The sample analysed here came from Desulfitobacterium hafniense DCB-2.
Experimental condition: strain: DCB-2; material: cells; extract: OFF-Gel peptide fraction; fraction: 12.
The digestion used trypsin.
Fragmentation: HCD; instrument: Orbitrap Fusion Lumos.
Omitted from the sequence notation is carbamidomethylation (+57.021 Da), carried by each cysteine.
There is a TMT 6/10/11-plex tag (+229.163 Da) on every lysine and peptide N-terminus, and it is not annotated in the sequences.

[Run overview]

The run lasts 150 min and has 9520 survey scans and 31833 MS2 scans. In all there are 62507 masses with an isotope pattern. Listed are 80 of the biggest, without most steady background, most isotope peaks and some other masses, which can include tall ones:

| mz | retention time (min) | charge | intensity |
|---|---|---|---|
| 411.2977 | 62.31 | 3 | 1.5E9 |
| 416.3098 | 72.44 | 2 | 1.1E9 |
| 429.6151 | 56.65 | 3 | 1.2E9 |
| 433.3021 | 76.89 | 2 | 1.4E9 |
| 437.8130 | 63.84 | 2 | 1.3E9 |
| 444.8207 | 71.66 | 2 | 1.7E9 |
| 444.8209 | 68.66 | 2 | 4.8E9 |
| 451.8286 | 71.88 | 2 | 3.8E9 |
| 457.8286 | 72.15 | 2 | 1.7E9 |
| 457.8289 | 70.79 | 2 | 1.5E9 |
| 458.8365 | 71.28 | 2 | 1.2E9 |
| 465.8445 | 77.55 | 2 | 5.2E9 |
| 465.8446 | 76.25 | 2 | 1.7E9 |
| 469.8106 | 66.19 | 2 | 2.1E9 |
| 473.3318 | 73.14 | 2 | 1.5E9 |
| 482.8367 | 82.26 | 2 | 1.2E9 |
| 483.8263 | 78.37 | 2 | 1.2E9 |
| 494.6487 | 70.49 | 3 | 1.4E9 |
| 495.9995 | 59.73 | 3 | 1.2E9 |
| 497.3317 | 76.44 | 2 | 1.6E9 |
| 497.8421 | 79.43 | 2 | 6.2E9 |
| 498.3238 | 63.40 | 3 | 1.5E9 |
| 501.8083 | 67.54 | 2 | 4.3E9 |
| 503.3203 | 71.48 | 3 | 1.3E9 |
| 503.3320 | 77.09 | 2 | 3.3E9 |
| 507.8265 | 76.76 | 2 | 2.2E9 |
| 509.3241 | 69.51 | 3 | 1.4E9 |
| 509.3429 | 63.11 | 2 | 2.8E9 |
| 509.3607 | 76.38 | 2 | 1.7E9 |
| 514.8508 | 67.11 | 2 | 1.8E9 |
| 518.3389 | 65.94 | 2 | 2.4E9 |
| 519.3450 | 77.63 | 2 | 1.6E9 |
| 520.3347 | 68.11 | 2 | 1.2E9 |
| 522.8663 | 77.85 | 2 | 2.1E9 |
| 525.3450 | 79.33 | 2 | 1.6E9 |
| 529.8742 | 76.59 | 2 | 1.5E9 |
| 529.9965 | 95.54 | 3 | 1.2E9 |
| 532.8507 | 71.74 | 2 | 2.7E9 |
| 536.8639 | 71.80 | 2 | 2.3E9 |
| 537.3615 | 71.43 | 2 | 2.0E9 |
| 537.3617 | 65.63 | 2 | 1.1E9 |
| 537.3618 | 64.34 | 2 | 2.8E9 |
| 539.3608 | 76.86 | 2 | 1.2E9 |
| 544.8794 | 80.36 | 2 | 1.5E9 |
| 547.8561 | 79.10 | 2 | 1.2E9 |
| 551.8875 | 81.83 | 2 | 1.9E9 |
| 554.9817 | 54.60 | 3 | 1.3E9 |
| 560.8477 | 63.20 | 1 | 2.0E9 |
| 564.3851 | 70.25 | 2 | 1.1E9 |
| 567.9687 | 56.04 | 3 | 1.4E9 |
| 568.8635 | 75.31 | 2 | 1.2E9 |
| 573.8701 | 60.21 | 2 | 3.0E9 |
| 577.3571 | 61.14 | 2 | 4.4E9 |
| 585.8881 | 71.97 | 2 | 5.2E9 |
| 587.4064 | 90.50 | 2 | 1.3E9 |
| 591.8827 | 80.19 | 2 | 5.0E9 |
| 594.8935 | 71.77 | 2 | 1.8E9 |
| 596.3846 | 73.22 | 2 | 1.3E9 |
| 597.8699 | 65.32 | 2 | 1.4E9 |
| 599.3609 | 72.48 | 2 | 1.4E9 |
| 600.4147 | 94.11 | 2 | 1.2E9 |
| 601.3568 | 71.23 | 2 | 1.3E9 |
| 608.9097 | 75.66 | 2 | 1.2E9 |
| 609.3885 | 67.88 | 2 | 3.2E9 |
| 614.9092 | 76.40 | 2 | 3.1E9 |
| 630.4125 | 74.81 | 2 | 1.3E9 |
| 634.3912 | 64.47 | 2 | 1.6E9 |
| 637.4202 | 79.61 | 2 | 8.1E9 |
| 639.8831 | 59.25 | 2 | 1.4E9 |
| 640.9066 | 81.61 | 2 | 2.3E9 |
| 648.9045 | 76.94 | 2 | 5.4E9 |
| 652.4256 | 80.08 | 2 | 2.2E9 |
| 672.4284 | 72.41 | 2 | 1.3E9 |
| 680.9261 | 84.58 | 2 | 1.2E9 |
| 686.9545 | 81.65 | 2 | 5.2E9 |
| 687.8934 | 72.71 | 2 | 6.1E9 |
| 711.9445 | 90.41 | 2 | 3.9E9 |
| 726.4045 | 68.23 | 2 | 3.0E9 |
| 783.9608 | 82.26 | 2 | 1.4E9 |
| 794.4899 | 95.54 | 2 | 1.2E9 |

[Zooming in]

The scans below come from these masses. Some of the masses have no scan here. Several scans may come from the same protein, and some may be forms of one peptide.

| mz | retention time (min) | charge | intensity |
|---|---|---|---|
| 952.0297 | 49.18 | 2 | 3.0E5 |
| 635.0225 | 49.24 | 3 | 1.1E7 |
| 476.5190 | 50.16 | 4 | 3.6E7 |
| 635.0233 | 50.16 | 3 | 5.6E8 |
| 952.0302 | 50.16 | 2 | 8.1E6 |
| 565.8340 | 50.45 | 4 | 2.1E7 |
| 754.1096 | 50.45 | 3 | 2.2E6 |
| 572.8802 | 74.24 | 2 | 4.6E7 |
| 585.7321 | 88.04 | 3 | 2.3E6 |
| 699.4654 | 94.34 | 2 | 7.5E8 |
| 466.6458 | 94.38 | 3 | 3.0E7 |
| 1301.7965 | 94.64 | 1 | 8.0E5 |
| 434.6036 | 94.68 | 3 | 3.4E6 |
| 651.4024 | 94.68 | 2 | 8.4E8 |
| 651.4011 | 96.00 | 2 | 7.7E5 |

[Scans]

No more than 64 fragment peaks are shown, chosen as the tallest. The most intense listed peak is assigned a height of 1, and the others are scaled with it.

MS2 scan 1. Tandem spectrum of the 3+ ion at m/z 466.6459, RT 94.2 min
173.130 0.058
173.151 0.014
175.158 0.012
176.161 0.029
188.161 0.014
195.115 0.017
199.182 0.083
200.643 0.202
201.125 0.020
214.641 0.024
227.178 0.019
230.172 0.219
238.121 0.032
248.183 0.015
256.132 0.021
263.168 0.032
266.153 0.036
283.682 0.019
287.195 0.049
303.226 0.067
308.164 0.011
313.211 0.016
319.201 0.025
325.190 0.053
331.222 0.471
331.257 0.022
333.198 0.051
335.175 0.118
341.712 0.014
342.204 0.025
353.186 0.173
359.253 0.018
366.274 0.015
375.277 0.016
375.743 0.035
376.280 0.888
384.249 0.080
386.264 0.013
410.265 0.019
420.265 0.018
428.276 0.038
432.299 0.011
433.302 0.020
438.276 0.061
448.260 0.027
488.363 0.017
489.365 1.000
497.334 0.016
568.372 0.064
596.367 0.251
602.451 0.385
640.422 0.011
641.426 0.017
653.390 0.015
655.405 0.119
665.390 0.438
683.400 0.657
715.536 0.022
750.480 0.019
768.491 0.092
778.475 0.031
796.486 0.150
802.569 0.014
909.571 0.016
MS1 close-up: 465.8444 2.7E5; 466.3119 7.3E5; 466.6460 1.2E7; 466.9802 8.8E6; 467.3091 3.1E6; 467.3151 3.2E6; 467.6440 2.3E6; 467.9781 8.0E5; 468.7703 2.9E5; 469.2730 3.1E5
Sequence: TPPASILLK
Estimated confidence: 99%
From: Large ribosomal subunit protein uL11 (rplK, B8G1V0)
Peak annotations: {"376.280": "y1", "489.365": "y2", "602.451": "y3", "715.536": "y4", "802.569": "y5", "331.222": "b1", "428.276": "b2", "596.367": "b4", "683.400": "b5", "796.486": "b6", "909.571": "b7", "359.253": "y1-NH3", "410.265": "b2-H2O", "665.390": "b5-H2O", "778.475": "b6-H2O", "303.226": "a1", "497.334": "a3", "568.372": "a4", "655.405": "a5", "768.491": "a6", "173.130": "internal SI-CO", "195.115": "internal PP", "199.182": "internal IL-CO", "201.125": "internal SI", "227.178": "internal IL", "238.121": "internal PAS-H2O", "256.132": "internal PAS", "266.153": "internal PPA", "353.186": "internal PPAS", "230.172": "cleaved tag"}

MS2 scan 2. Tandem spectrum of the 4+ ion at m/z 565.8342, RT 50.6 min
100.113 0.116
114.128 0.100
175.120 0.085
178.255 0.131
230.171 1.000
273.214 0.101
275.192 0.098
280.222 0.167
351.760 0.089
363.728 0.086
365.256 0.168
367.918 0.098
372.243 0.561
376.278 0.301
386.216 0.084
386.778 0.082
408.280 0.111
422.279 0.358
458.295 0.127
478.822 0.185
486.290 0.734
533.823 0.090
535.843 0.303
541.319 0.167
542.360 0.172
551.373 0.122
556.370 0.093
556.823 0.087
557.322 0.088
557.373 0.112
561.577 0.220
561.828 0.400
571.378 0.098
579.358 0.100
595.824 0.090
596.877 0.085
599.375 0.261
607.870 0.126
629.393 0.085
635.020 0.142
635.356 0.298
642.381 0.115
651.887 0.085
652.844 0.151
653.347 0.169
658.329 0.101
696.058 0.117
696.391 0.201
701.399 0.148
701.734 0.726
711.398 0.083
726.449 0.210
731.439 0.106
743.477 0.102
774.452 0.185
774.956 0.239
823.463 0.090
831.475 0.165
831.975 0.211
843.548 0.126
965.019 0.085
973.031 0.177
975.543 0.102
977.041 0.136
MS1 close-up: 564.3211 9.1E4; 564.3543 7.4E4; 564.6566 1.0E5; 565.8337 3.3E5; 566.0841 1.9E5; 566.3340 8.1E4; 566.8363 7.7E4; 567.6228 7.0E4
Sequence: KAANINSGSSEPNRK
Estimated confidence: 99%
From: Large ribosomal subunit protein uL11 (rplK, B8G1V0)
Peak annotations: {"376.278": "y1", "743.477": "y4", "372.243": "y4++", "595.824": "y9++", "652.844": "y10++", "365.256": "b3++", "843.548": "b4", "422.279": "b4++", "478.822": "b5++", "535.843": "b6++", "579.358": "b7++", "607.870": "b8++", "629.393": "y3-NH3", "726.449": "y4-NH3", "363.728": "y4-NH3++", "642.381": "b9-H2O++", "561.577": "precursor-NH3++++", "230.171": "cleaved tag", "561.828": "precursor-NH3++++ M+1", "653.347": "y10++ M+1"}

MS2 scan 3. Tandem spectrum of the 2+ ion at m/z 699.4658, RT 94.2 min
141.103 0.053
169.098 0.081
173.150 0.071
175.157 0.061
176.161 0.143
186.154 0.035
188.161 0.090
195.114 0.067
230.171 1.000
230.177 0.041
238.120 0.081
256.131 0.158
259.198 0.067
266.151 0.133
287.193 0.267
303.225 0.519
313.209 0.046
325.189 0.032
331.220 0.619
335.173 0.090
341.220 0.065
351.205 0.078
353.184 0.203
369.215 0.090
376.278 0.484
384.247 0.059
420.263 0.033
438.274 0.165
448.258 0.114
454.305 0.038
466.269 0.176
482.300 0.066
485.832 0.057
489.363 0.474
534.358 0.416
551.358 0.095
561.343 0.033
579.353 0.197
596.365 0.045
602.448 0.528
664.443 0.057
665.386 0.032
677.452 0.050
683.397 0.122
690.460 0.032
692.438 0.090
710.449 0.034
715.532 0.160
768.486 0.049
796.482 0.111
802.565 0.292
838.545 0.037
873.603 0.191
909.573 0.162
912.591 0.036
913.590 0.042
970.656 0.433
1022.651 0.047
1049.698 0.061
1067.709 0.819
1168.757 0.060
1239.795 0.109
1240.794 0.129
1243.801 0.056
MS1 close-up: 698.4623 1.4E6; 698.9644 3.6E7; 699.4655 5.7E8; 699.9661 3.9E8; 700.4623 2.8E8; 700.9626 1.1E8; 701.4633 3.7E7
Same neutral mass as scan 1, at another charge and at about the same time. The peaks in common include scan 1's b5, b6, b7, y1, y2, y3, y4 and y5.
Sequence: TPPASILLK
Estimated confidence: 99%
From: Large ribosomal subunit protein uL11 (rplK, B8G1V0)
Peak annotations: {"376.278": "y1", "489.363": "y2", "602.448": "y3", "715.532": "y4", "802.565": "y5", "873.603": "y6", "970.656": "y7", "485.832": "y7++", "1067.709": "y8", "534.358": "y8++", "331.220": "b1", "596.365": "b4", "683.397": "b5", "796.482": "b6", "909.573": "b7", "1022.651": "b8", "1049.698": "y8-H2O", "665.386": "b5-H2O", "303.225": "a1", "768.486": "a6", "690.460": "precursor-H2O++", "141.103": "internal PA-CO", "169.098": "internal PA", "195.114": "internal PP", "238.120": "internal PAS-H2O", "256.131": "internal PAS", "266.151": "internal PPA", "353.184": "internal PPAS", "369.215": "internal PASI", "466.269": "internal PPASI", "482.300": "internal PASIL", "579.353": "internal PPASIL", "230.171": "cleaved tag"}

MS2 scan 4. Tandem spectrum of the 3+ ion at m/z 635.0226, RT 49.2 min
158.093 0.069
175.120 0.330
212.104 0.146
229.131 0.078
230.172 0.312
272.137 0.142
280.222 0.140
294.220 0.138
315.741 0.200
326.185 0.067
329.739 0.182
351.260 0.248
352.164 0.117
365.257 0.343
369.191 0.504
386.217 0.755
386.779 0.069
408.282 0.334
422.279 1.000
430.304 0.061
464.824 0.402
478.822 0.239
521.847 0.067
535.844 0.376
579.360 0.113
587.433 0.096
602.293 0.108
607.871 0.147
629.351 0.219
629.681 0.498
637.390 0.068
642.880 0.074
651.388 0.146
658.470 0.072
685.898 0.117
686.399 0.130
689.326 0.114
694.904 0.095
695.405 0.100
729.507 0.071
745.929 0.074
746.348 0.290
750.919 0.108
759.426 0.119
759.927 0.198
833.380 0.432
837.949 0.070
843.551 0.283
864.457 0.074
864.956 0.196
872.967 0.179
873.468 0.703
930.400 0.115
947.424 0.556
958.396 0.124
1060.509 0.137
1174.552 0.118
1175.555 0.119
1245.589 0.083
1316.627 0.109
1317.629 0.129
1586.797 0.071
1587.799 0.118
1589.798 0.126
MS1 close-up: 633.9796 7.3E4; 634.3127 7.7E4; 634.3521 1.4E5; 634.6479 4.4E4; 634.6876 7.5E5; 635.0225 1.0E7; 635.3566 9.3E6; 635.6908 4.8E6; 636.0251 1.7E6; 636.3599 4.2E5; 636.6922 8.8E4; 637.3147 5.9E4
Compared with scan 2, this peptide measures about 357.26 Da lighter. The peaks in common include scan 2's b3++, b4, b4++, b5++, b6++, b7++ and b8++. Shifted by that mass: scan 2's y4 to 386.217 (y3 here).
Sequence: KAANINSGSSEPNR
Estimated confidence: 99%
From: Large ribosomal subunit protein uL11 (rplK, B8G1V0)
Peak annotations: {"175.120": "y1", "386.217": "y3", "602.293": "y5", "689.326": "y6", "746.348": "y7", "833.380": "y8", "947.424": "y9", "1060.509": "y10", "1174.552": "y11", "1245.589": "y12", "1316.627": "y13", "587.433": "b1", "294.220": "b1++", "658.470": "b2", "329.739": "b2++", "729.507": "b3", "365.257": "b3++", "843.551": "b4", "422.279": "b4++", "478.822": "b5++", "535.844": "b6++", "579.360": "b7++", "607.871": "b8++", "651.388": "b9++", "694.904": "b10++", "759.426": "b11++", "158.093": "y1-NH3", "272.137": "y2-NH3", "369.191": "y3-NH3", "930.400": "y9-NH3", "642.880": "b9-NH3++", "685.898": "b10-H2O++", "750.919": "b11-NH3++", "629.351": "precursor-NH3+++", "212.104": "internal PN", "230.172": "cleaved tag", "686.399": "b10-H2O++ M+1", "695.405": "b10++ M+1", "759.927": "b11++ M+1", "1175.555": "y11 M+1", "1317.629": "y13 M+1"}

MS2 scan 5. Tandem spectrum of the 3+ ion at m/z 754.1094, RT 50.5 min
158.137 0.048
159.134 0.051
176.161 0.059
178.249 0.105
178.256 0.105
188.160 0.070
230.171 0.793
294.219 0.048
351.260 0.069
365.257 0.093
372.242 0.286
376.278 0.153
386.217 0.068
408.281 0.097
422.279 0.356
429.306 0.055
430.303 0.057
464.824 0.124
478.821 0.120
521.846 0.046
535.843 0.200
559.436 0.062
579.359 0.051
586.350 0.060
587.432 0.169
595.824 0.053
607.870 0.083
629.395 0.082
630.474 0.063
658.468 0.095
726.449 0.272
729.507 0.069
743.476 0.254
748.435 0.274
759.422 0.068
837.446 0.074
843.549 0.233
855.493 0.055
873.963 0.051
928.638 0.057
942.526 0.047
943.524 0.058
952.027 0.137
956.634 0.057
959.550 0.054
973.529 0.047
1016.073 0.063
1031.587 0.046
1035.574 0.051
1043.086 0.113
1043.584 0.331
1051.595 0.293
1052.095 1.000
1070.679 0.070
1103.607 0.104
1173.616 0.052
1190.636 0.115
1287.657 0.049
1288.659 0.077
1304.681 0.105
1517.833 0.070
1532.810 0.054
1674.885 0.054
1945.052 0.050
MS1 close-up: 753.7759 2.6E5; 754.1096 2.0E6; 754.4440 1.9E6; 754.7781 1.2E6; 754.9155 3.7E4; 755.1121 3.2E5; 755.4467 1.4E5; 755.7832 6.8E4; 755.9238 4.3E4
The same neutral mass as scan 2, at another charge and at about the same time. Shared peaks include scan 2's b5++, b6++, b7++, b8++, y1, y4, y4++ and y9++.
Sequence: KAANINSGSSEPNRK
Estimated confidence: 99%
From: Large ribosomal subunit protein uL11 (rplK, B8G1V0)
Peak annotations: {"376.278": "y1", "743.476": "y4", "372.242": "y4++", "959.550": "y6", "1103.607": "y8", "1190.636": "y9", "595.824": "y9++", "1304.681": "y10", "837.446": "y14++", "587.432": "b1", "294.219": "b1++", "658.468": "b2", "729.507": "b3", "365.257": "b3++", "843.549": "b4", "422.279": "b4++", "956.634": "b5", "478.821": "b5++", "1070.679": "b6", "535.843": "b6++", "579.359": "b7++", "607.870": "b8++", "1517.833": "b11", "759.422": "b11++", "629.395": "y3-NH3", "726.449": "y4-NH3", "855.493": "y5-NH3", "942.526": "y6-NH3", "1173.616": "y9-NH3", "1287.657": "y10-NH3", "559.436": "a1", "630.474": "a2", "928.638": "a5", "748.435": "precursor-NH3+++", "230.171": "cleaved tag"}

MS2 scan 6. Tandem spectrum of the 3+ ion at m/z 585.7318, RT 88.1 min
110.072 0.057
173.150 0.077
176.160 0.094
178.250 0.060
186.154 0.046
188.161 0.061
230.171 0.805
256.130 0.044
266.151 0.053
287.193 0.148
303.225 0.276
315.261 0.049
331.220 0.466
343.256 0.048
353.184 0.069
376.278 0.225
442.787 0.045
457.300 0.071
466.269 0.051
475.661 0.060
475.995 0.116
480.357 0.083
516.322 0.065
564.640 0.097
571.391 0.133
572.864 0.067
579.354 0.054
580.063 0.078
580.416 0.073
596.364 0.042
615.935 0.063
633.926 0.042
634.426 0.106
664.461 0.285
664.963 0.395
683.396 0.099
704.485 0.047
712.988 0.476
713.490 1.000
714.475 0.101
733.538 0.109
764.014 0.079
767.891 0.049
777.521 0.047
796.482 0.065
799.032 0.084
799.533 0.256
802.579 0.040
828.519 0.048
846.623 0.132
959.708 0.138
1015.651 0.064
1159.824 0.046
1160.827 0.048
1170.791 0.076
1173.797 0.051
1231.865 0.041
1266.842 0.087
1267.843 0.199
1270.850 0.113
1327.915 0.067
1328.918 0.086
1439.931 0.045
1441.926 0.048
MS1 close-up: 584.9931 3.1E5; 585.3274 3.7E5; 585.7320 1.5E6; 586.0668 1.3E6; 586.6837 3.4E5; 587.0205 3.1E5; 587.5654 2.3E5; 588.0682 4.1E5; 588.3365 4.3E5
Against scan 3, the neutral mass is about 357.26 Da heavier. Recurring here: that scan's b1, b4, b5, b6 and y1. Shifted by that mass, divided by the ion's charge: that scan's y2 to 846.623 (y3 here), y3 to 959.708 (y4 here), y5 to 1159.824 (y6 here), y7 to 1327.915 (y8 here), y7++ to 664.461 (y8++ here).
Sequence: TPPASILLKK
Estimated confidence: 99%
From: Large ribosomal subunit protein uL11 (rplK, B8G1V0)
Peak annotations: {"376.278": "y1", "733.538": "y2", "846.623": "y3", "959.708": "y4", "480.357": "y4++", "1159.824": "y6", "580.416": "y6++", "615.935": "y7++", "1327.915": "y8", "664.461": "y8++", "712.988": "y9++", "475.661": "y9+++", "331.220": "b1", "596.364": "b4", "683.396": "b5", "796.482": "b6", "303.225": "a1", "580.063": "precursor-NH3+++", "256.130": "internal PAS", "266.151": "internal PPA", "353.184": "internal PPAS", "466.269": "internal PPASI", "579.354": "internal PPASIL", "230.171": "cleaved tag", "664.963": "y8++ M+1", "1160.827": "y6 M+1", "1328.918": "y8 M+1"}

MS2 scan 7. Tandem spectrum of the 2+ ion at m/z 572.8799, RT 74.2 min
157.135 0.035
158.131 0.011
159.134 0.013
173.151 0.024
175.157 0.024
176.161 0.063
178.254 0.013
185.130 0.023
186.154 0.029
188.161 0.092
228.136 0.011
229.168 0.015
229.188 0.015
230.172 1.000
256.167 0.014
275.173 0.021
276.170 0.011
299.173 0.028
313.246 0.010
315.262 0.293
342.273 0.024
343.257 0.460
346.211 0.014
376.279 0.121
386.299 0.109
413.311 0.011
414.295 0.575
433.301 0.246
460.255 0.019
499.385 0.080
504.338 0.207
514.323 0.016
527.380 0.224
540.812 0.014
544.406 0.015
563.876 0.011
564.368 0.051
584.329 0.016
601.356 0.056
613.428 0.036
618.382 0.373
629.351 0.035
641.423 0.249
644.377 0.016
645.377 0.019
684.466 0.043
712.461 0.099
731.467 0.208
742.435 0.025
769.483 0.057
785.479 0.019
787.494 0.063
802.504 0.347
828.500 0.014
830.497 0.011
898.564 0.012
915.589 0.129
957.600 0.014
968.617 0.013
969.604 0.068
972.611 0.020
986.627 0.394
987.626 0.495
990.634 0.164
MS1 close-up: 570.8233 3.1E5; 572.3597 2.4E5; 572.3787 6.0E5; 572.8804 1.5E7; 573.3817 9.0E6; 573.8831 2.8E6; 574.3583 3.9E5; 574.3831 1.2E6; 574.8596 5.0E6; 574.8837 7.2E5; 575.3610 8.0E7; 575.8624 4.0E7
Sequence: LAINAGK
Estimated confidence: 99%
From: Large ribosomal subunit protein uL11 (rplK, B8G1V0)
Peak annotations: {"376.279": "y1", "433.301": "y2", "504.338": "y3", "618.382": "y4", "731.467": "y5", "802.504": "y6", "343.257": "b1", "414.295": "b2", "527.380": "b3", "641.423": "b4", "712.461": "b5", "769.483": "b6", "601.356": "y4-NH3", "785.479": "y6-NH3", "315.262": "a1", "386.299": "a2", "499.385": "a3", "613.428": "a4", "684.466": "a5", "563.876": "precursor-H2O++", "564.368": "precursor-NH3++", "157.135": "internal AI-CO", "185.130": "internal AI", "228.136": "internal IN", "299.173": "internal AIN", "230.172": "cleaved tag"}

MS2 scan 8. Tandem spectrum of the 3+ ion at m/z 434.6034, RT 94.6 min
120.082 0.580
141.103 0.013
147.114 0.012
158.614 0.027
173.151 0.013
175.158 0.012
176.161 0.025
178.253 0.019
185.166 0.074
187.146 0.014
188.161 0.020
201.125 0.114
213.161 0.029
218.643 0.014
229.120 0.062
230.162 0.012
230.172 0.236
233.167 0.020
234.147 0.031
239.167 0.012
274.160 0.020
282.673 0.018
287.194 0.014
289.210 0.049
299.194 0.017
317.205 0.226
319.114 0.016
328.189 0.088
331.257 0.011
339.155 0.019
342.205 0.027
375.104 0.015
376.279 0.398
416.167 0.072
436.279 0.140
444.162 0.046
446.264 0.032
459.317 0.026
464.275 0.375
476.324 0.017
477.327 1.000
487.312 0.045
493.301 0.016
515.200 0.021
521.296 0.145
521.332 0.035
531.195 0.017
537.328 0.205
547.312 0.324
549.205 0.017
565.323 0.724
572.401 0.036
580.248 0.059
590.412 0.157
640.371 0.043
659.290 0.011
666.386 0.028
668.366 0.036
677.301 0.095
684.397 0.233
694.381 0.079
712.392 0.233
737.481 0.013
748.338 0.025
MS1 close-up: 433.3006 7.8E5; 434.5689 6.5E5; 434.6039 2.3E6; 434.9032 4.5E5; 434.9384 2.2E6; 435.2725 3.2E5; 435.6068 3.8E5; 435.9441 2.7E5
Sequence: SFTFITK
Estimated confidence: 99%
From: Large ribosomal subunit protein uL11 (rplK, B8G1V0)
Peak annotations: {"376.279": "y1", "477.327": "y2", "239.167": "y2++", "590.412": "y3", "737.481": "y4", "493.301": "y6++", "317.205": "b1", "464.275": "b2", "565.323": "b3", "712.392": "b4", "459.317": "y2-H2O", "230.162": "y2-H2O++", "572.401": "y3-H2O", "287.194": "y3-NH3++", "446.264": "b2-H2O", "547.312": "b3-H2O", "694.381": "b4-H2O", "289.210": "a1", "436.279": "a2", "537.328": "a3", "684.397": "a4", "120.082": "imm(F)", "230.172": "cleaved tag"}

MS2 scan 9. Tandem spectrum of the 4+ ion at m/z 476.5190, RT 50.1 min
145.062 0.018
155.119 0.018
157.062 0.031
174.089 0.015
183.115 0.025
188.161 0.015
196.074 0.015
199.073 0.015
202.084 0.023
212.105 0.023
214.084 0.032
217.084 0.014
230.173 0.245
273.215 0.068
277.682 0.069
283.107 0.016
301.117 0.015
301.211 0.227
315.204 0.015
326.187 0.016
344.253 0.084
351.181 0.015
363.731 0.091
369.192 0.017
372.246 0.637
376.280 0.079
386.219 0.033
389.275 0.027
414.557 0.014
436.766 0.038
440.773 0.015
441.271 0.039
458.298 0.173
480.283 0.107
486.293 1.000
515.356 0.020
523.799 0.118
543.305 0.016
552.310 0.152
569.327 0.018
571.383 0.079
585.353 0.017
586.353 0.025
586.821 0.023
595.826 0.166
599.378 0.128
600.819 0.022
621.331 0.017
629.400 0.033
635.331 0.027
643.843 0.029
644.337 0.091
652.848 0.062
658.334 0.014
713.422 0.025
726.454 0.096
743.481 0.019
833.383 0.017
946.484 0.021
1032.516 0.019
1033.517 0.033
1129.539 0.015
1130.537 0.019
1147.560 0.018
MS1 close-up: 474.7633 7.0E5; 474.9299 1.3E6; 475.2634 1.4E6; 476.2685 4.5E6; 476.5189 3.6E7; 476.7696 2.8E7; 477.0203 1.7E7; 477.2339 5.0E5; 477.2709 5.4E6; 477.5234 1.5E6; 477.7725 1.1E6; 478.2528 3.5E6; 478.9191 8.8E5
Relative to scan 5, the neutral mass is about 357.26 Da lighter. Shared peaks include that scan's y1, y4 and y9++. Shifted by that mass: that scan's b2 to 301.211 (b1 here), b3 to 372.246 (b2 here), b4 to 486.293 (b3 here), b5 to 599.378 (b4 here), b6 to 713.422 (b5 here).
Sequence: AANINSGSSEPNRK
Estimated confidence: 99%
From: Large ribosomal subunit protein uL11 (rplK, B8G1V0)
Peak annotations: {"376.280": "y1", "743.481": "y4", "436.766": "y5++", "480.283": "y6++", "523.799": "y7++", "552.310": "y8++", "595.826": "y9++", "652.848": "y10++", "301.211": "b1", "372.246": "b2", "486.293": "b3", "599.378": "b4", "713.422": "b5", "515.356": "y2-NH3", "629.400": "y3-NH3", "315.204": "y3-NH3++", "726.454": "y4-NH3", "363.731": "y4-NH3++", "543.305": "y8-H2O++", "586.821": "y9-H2O++", "643.843": "y10-H2O++", "644.337": "y10-NH3++", "273.215": "a1", "344.253": "a2", "458.298": "a3", "571.383": "a4", "145.062": "internal SG", "174.089": "internal NS-CO", "199.073": "internal SE-H2O", "202.084": "internal NS", "212.105": "internal PN", "217.084": "internal SE", "230.173": "cleaved tag"}

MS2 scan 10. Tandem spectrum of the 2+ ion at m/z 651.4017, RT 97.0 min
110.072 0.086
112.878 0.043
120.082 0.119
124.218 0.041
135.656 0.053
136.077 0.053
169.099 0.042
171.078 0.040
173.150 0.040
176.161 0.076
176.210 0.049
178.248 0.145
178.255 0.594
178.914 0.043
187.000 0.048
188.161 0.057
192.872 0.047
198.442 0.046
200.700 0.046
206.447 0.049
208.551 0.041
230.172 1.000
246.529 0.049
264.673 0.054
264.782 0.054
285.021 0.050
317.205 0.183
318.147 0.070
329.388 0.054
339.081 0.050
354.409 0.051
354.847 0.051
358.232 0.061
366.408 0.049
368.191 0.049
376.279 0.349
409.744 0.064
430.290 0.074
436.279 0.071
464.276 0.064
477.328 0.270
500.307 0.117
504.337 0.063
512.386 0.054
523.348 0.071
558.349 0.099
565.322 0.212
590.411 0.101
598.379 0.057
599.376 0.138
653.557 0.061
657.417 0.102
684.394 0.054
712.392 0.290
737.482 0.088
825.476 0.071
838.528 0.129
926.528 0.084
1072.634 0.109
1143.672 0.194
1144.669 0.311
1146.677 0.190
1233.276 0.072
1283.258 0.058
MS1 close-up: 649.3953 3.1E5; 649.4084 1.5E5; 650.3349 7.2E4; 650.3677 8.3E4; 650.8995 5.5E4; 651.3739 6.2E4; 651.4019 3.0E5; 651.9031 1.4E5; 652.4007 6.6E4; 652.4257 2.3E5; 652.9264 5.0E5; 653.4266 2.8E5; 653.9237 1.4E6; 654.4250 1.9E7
Same neutral mass as scan 8, in a different charge state, but 2 min later. The peaks in common include that scan's b1, b2, b3, b4, y1, y2, y3 and y4.
Sequence: SFTFITK
Estimated confidence: 99%
From: Large ribosomal subunit protein uL11 (rplK, B8G1V0)
Peak annotations: {"376.279": "y1", "477.328": "y2", "590.411": "y3", "737.482": "y4", "838.528": "y5", "317.205": "b1", "464.276": "b2", "565.322": "b3", "712.392": "b4", "825.476": "b5", "926.528": "b6", "436.279": "a2", "684.394": "a4", "120.082": "imm(F)", "230.172": "cleaved tag"}

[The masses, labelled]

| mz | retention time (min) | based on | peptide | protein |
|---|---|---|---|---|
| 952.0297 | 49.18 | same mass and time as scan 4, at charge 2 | KAANINSGSSEPNR | rplK |
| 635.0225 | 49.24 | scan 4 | KAANINSGSSEPNR | rplK |
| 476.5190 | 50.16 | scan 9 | AANINSGSSEPNRK | rplK |
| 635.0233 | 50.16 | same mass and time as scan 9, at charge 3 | AANINSGSSEPNRK | rplK |
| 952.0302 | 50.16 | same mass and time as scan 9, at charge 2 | AANINSGSSEPNRK | rplK |
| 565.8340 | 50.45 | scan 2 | KAANINSGSSEPNRK | rplK |
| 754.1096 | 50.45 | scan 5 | KAANINSGSSEPNRK | rplK |
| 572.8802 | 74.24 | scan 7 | LAINAGK | rplK |
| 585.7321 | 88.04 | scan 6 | TPPASILLKK | rplK |
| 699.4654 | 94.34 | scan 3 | TPPASILLK | rplK |
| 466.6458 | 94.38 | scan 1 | TPPASILLK | rplK |
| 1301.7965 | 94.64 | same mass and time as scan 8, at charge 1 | SFTFITK | rplK |
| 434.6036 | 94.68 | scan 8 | SFTFITK | rplK |
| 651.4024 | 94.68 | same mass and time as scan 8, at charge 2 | SFTFITK | rplK |
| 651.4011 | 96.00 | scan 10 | SFTFITK | rplK |

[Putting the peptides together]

- Scans 1, 2, 3, 4, 5, 6, 7, 8, 9 and 10: 7 peptides of Large ribosomal subunit protein uL11 (rplK, B8G1V0). These scans cover residues 11-17 and 65-95 of its 142 residues.